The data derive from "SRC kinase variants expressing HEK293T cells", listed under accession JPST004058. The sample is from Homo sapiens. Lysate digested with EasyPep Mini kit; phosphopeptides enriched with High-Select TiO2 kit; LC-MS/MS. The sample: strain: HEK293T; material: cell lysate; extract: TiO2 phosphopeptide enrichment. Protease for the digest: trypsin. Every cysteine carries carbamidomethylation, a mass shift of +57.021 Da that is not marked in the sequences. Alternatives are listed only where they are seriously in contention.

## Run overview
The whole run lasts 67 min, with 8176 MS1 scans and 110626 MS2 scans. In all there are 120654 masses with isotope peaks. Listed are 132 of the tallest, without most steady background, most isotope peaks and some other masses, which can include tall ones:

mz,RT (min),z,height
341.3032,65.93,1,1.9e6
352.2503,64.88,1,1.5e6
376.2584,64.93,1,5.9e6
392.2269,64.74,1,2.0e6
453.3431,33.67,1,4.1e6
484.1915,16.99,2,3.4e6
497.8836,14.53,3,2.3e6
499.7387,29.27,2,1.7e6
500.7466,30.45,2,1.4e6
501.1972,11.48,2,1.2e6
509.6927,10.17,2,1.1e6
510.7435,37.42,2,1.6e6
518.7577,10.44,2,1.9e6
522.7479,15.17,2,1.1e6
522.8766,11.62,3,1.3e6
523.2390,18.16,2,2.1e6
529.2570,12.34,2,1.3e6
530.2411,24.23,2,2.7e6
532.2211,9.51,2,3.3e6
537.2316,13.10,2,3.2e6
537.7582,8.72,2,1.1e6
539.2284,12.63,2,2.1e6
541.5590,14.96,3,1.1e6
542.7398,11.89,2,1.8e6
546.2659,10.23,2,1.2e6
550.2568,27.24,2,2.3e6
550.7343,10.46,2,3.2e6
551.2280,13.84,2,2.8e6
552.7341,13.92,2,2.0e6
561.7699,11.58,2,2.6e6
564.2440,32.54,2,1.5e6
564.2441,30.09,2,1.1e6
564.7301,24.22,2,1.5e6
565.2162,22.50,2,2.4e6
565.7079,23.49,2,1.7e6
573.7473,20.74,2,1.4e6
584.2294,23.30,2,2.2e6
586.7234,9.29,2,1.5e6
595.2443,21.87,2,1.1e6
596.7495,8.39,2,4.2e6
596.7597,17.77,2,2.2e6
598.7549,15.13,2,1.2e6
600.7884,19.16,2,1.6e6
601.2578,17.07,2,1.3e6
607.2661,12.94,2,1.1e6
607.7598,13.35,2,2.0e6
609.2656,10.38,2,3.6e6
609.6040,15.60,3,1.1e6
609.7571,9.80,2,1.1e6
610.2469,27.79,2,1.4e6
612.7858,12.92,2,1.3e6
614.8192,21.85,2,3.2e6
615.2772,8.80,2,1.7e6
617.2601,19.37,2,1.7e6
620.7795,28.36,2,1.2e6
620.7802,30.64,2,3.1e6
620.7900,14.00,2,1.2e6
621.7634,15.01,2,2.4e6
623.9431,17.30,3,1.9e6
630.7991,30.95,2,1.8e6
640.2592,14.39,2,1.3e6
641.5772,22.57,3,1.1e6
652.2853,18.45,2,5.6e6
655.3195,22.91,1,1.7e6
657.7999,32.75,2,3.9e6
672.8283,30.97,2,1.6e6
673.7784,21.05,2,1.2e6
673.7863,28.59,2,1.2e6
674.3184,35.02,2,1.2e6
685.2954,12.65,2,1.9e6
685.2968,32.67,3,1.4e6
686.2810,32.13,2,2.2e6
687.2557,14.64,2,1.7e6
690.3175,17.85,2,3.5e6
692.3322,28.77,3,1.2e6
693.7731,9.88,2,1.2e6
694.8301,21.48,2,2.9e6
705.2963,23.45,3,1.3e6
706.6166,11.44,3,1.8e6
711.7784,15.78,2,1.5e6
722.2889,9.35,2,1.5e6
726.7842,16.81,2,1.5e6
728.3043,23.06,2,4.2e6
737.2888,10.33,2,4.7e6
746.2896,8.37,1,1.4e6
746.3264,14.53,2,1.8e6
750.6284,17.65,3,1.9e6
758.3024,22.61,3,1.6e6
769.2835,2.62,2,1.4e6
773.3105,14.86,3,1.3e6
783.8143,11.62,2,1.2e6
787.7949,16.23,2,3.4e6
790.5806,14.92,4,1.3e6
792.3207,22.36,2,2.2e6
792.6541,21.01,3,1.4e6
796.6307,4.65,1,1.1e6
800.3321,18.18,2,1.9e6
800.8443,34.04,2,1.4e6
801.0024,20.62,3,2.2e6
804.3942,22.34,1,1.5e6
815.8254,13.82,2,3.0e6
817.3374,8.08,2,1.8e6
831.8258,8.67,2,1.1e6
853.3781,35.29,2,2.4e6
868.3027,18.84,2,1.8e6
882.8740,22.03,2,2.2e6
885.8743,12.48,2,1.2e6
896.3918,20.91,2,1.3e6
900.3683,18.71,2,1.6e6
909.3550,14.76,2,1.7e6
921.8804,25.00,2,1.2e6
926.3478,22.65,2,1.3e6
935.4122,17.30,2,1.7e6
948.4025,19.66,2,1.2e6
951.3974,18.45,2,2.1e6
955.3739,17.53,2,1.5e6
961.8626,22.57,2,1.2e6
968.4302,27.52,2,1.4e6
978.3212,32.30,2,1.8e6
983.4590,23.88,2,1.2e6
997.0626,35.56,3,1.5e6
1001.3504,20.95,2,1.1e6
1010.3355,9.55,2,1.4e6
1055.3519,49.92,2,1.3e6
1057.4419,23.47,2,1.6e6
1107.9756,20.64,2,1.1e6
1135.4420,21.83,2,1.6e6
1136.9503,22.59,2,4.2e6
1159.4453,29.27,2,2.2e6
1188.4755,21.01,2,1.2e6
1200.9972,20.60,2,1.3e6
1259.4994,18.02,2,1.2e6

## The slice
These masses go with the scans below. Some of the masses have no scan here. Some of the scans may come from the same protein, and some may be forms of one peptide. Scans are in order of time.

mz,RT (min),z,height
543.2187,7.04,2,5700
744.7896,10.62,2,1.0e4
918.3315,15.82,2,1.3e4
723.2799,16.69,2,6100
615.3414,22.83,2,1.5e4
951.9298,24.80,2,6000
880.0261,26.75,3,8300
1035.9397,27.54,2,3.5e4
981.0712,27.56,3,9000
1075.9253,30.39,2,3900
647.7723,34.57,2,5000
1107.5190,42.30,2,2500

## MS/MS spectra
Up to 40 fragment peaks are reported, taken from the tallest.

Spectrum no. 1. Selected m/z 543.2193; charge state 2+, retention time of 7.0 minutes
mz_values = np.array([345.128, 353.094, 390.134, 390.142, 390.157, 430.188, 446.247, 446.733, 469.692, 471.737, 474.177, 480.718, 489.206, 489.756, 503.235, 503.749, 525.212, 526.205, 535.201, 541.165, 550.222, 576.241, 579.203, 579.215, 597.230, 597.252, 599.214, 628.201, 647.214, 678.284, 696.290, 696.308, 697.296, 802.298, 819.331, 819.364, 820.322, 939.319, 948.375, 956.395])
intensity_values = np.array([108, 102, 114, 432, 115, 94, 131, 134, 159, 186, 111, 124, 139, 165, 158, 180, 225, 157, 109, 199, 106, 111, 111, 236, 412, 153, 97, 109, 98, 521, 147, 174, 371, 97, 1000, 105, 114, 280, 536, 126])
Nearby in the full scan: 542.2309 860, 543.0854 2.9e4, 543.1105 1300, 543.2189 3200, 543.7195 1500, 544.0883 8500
Interpretation: HENESVY(ph)K
Reliability: 0.99
From: Importin subunit alpha-1 (KPNA2, P52292)
Fragment annotation: y2+ = 390.142, y3+ = 489.206, y4+ = 576.241, b5-H2O+ = 579.215, b5+ = 597.230, b6-H2O+ = 678.284, b6+ = 696.290, y6-NH3+ = 802.298, y6+ = 819.331, b7+ = 939.319, y7+ = 948.375

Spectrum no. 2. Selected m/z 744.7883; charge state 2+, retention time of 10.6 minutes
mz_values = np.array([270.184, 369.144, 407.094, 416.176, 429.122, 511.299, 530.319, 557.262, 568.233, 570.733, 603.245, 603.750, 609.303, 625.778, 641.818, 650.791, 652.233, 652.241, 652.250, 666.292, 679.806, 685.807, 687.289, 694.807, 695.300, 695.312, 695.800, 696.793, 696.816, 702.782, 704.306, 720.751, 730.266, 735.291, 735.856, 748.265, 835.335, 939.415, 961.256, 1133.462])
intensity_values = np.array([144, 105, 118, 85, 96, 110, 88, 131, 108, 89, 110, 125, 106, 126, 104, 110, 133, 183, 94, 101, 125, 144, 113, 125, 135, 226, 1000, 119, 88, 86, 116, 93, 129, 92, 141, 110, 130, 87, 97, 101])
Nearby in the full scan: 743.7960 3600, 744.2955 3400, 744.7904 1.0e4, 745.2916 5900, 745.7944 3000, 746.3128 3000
Interpretation: S(ph)VSCSDEDEKPR
Reliability: 0.40
Lower-ranked matches: SVS(ph)CSDEDEKPR (0.15); SVSCS(ph)DEDEKPR (0.05); something else (0.40)
Positional isomers that this scan does not fully resolve.
From: BRCA2-interacting transcriptional repressor EMSY (EMSY, Q7Z589), if the peptide is right
Fragment annotation for the first candidate: y4-H2O+ = 511.299, y9++ = 568.233, y10-NH3++ = 603.245, y10-NH3++ isotope = 603.750, parent-H3PO4++ = 695.800

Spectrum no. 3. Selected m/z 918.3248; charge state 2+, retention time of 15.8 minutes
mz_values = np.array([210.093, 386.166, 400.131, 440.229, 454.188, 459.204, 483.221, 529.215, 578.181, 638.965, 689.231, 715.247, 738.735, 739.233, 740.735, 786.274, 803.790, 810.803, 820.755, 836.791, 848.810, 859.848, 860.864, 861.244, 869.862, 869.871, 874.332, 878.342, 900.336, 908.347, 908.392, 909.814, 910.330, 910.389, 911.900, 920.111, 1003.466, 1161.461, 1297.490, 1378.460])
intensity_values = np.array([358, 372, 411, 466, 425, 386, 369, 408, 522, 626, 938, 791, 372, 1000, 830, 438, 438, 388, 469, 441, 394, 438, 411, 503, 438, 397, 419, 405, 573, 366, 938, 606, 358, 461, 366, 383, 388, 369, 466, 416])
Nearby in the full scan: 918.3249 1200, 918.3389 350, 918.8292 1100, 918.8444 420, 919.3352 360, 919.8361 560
Interpretation: ACVQGECGVCHY(ph)CR
Reliability: 0.60
Lower-ranked matches: something else (0.40)
From: Lysine-specific demethylase 2A (KDM2A, Q9Y2K7), if the peptide is right
Fragment annotation: b4+ = 459.204, y3+ = 578.181, y10++ = 689.231, y4+ = 715.247, parent-NH3++ = 909.814

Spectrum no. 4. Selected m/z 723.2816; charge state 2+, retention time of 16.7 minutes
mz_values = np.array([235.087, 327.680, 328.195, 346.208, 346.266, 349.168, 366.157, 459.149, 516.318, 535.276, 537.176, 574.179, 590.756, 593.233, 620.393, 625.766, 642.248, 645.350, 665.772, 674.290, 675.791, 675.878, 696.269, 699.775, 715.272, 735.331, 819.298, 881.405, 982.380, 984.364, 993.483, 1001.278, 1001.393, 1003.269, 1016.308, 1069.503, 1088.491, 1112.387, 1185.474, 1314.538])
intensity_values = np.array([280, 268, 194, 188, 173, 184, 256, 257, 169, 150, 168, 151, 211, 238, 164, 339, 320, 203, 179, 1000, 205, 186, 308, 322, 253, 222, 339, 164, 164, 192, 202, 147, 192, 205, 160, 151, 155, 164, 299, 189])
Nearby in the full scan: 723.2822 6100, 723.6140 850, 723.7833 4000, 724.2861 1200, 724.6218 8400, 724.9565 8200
Interpretation: MEES(ph)DEEAVQAK
Reliability: 0.99
From: Lysine-specific demethylase 2A (KDM2A, Q9Y2K7)
Fragment annotation: y3-H2O+ = 328.195, y3+ = 346.208, b4-H3PO4+ = 459.149, y5+ = 516.318, b5-H3PO4+ = 574.179, y10++ = 593.233, y6+ = 645.350, parent-H3PO4++ = 674.290, b8+ = 1001.278, y10+ = 1185.474

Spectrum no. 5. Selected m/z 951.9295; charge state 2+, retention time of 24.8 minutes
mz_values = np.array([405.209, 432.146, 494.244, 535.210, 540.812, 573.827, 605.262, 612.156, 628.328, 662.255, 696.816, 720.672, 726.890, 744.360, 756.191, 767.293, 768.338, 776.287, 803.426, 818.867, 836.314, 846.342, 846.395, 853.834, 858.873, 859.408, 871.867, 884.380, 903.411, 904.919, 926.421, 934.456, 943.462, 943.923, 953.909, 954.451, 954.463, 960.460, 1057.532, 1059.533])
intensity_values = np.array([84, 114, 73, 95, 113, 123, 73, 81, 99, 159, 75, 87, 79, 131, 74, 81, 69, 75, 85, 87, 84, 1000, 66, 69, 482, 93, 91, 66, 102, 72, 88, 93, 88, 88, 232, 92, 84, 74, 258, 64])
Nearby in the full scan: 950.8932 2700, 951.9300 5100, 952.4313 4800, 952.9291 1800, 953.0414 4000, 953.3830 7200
Interpretation: VSPASSVDSNIPSSQGY(ph)K
Reliability: 0.50
Lower-ranked matches: VSPASSVDSNIPSS(ph)QGYK (0.05); something else (0.45)
Positional isomers that this scan does not fully resolve.
From: AF4/FMR2 family member 4 (AFF4, Q9UHB7), if the peptide is right
Fragment annotation for the first candidate: b7+ = 628.328, y5+ = 662.255, y7+ = 846.342, y16++ = 858.873, b10-H2O+ = 926.421, b11+ = 1057.532

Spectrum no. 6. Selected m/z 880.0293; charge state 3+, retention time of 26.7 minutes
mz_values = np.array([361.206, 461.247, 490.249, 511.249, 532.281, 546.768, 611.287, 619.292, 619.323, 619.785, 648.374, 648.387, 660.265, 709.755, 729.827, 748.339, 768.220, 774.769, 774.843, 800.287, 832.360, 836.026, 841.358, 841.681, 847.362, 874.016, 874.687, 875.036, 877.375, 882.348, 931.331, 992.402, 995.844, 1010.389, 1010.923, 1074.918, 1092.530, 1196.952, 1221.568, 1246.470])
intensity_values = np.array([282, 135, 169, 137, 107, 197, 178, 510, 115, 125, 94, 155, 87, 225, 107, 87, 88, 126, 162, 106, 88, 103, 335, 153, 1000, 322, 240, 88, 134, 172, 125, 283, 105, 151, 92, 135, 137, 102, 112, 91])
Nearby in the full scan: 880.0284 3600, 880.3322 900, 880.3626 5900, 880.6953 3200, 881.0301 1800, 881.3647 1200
Interpretation: HREREAANEAGDS(ph)SQDEAEDDVK
Reliability: 0.35
Lower-ranked matches: HREREAANEAGDSS(ph)QDEAEDDVK (0.25); something else (0.40)
Positional isomers that this scan does not fully resolve.
From: DNA-directed RNA polymerase III subunit RPC5 (POLR3E, Q9NVU0), if the peptide is right
Fragment annotation for the first candidate: y3+ = 361.206, b11++ = 611.287, y12-H3PO4++ = 660.265, parent-H3PO4+++ = 847.362, parent-H2O+++ = 874.016, b21++ = 1196.952, b11+ = 1221.568, b22++ = 1246.470

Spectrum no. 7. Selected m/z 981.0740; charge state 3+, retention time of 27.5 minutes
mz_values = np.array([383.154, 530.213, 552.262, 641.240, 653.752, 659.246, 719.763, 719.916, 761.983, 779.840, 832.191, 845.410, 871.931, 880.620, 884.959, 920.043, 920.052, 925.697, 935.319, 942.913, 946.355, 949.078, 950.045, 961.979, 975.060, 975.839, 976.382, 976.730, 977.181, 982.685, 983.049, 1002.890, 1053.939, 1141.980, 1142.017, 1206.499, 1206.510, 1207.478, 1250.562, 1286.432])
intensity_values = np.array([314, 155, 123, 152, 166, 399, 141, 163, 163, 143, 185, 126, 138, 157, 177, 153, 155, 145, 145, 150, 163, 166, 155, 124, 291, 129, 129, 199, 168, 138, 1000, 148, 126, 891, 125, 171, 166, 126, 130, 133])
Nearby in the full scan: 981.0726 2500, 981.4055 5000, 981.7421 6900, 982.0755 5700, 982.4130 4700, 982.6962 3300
Interpretation: EGDVEEPTDDSLPT(ph)TGDAGGREPMEEK
Reliability: 0.20
Lower-ranked matches: EGDVEEPTDDSLPTT(ph)GDAGGREPMEEK (0.20); EGDVEEPTDDS(ph)LPTTGDAGGREPMEEK (0.15); something else (0.45)
Positional isomers that this scan does not fully resolve.
From: General transcription factor 3C polypeptide 4 (GTF3C4, Q9UKN8), if the peptide is right
Fragment annotation for the first candidate: b4-H2O+ = 383.154, b5+ = 530.213, y10++ = 552.262, b6-H2O+ = 641.240, b6+ = 659.246, parent-H2O+++ = 975.060, y21++ = 1141.980, y22++ = 1206.499

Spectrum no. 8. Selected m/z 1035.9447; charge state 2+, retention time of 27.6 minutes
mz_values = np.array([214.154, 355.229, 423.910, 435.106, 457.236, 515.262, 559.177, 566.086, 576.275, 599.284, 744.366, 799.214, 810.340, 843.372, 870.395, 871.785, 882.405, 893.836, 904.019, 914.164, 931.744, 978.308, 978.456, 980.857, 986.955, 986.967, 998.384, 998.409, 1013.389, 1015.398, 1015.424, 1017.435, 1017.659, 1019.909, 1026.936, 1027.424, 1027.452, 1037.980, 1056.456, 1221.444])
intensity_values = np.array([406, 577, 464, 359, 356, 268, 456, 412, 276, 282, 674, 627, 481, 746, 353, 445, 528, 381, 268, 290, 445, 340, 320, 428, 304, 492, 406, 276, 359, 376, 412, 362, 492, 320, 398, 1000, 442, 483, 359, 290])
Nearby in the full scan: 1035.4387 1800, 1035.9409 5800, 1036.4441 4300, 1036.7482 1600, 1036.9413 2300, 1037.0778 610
Interpretation: QLLCTNEDVSS(ph)PASADQR
Reliability: 0.80
Lower-ranked matches: QLLCTNEDVS(ph)SPASADQR (0.10)
Positional isomers that this scan does not fully resolve.
From: Sideroflexin-4 (SFXN4, Q6P4A7)
Fragment annotation for the first candidate: a2+ = 214.154, b3+ = 355.229, b4+ = 515.262, y5+ = 576.275, b5-NH3+ = 599.284, y7+ = 744.366, parent-H3PO4++ = 986.955, y9+ = 998.384, parent-H2O++ = 1026.936, parent-NH3++ = 1027.424, b9-NH3+ = 1056.456

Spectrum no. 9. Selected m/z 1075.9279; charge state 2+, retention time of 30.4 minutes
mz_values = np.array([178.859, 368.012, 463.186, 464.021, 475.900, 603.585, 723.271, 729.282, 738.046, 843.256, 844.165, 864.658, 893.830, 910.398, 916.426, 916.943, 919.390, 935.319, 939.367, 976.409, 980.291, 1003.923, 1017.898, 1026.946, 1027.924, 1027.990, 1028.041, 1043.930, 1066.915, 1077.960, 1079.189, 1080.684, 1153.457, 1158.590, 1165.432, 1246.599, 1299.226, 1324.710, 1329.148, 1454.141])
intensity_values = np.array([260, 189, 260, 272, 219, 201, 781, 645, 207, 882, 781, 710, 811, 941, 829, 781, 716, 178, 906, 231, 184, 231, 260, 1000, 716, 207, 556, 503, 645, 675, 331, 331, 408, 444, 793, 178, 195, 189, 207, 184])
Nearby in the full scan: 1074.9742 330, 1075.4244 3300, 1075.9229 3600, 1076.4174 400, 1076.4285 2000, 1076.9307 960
Interpretation: QLLCTNEDVS(ph)S(ph)PASADQR
Reliability: 0.25
Lower-ranked matches: QLLCTNEDVS(ph)SPAS(ph)ADQR (0.15); QLLCTNEDVSS(ph)PAS(ph)ADQR (0.15); something else (0.45)
Positional isomers that this scan does not fully resolve.
From: Sideroflexin-4 (SFXN4, Q6P4A7), if the peptide is right
Fragment annotation for the first candidate: parent-H3PO4++ = 1026.946, parent-H2O++ = 1066.915

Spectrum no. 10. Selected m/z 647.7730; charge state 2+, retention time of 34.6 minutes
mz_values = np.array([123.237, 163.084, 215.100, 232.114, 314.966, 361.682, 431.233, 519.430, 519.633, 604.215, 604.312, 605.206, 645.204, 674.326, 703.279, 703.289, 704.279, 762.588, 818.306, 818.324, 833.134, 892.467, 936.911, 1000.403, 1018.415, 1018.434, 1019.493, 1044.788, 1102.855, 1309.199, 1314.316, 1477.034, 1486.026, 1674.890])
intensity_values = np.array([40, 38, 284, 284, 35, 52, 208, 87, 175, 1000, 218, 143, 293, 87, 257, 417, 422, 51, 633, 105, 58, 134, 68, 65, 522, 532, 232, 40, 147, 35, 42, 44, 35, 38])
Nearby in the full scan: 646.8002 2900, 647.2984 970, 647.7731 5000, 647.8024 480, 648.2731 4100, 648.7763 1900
Interpretation: EFSIDVGY(ph)ER
Reliability: 0.90
From: Actin-related protein 3 (ACTR3, P61158)
Fragment annotation: y4+ = 604.215, y5+ = 703.279, y6+ = 818.306, y8-H2O+ = 1000.403, y8+ = 1018.415

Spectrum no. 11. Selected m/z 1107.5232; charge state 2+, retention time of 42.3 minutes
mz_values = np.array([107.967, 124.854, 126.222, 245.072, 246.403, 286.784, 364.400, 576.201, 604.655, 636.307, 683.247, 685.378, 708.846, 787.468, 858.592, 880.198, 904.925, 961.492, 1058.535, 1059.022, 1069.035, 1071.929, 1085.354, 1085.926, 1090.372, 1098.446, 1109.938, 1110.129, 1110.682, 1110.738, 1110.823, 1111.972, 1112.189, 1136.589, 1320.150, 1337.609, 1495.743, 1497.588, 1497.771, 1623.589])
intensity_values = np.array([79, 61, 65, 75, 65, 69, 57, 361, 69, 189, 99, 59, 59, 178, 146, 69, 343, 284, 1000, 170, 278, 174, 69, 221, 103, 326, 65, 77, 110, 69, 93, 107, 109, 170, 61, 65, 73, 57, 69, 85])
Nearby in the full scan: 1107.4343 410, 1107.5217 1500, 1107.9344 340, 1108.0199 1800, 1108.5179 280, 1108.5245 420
Interpretation: unassigned

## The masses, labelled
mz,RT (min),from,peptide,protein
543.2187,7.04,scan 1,HENESVY(ph)K,KPNA2
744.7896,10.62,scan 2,S(ph)VSCSDEDEKPR (only a guess),"EMSY, if the peptide is right"
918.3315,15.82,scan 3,ACVQGECGVCHY(ph)CR (uncertain),"KDM2A, if the peptide is right"
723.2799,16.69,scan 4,MEES(ph)DEEAVQAK,KDM2A
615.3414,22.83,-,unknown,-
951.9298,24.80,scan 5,VSPASSVDSNIPSSQGY(ph)K (uncertain),"AFF4, if the peptide is right"
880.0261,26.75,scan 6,HREREAANEAGDS(ph)SQDEAEDDVK (only a guess),"POLR3E, if the peptide is right"
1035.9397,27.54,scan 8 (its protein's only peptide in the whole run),QLLCTNEDVSS(ph)PASADQR (site uncertain),SFXN4 (rests on one peptide)
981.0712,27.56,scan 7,EGDVEEPTDDSLPT(ph)TGDAGGREPMEEK (only a guess),"GTF3C4, if the peptide is right"
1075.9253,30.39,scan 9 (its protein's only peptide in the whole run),QLLCTNEDVS(ph)S(ph)PASADQR (only a guess),"SFXN4, if the peptide is right (rests on one peptide)"
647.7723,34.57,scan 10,EFSIDVGY(ph)ER,ACTR3
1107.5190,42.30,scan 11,unknown,-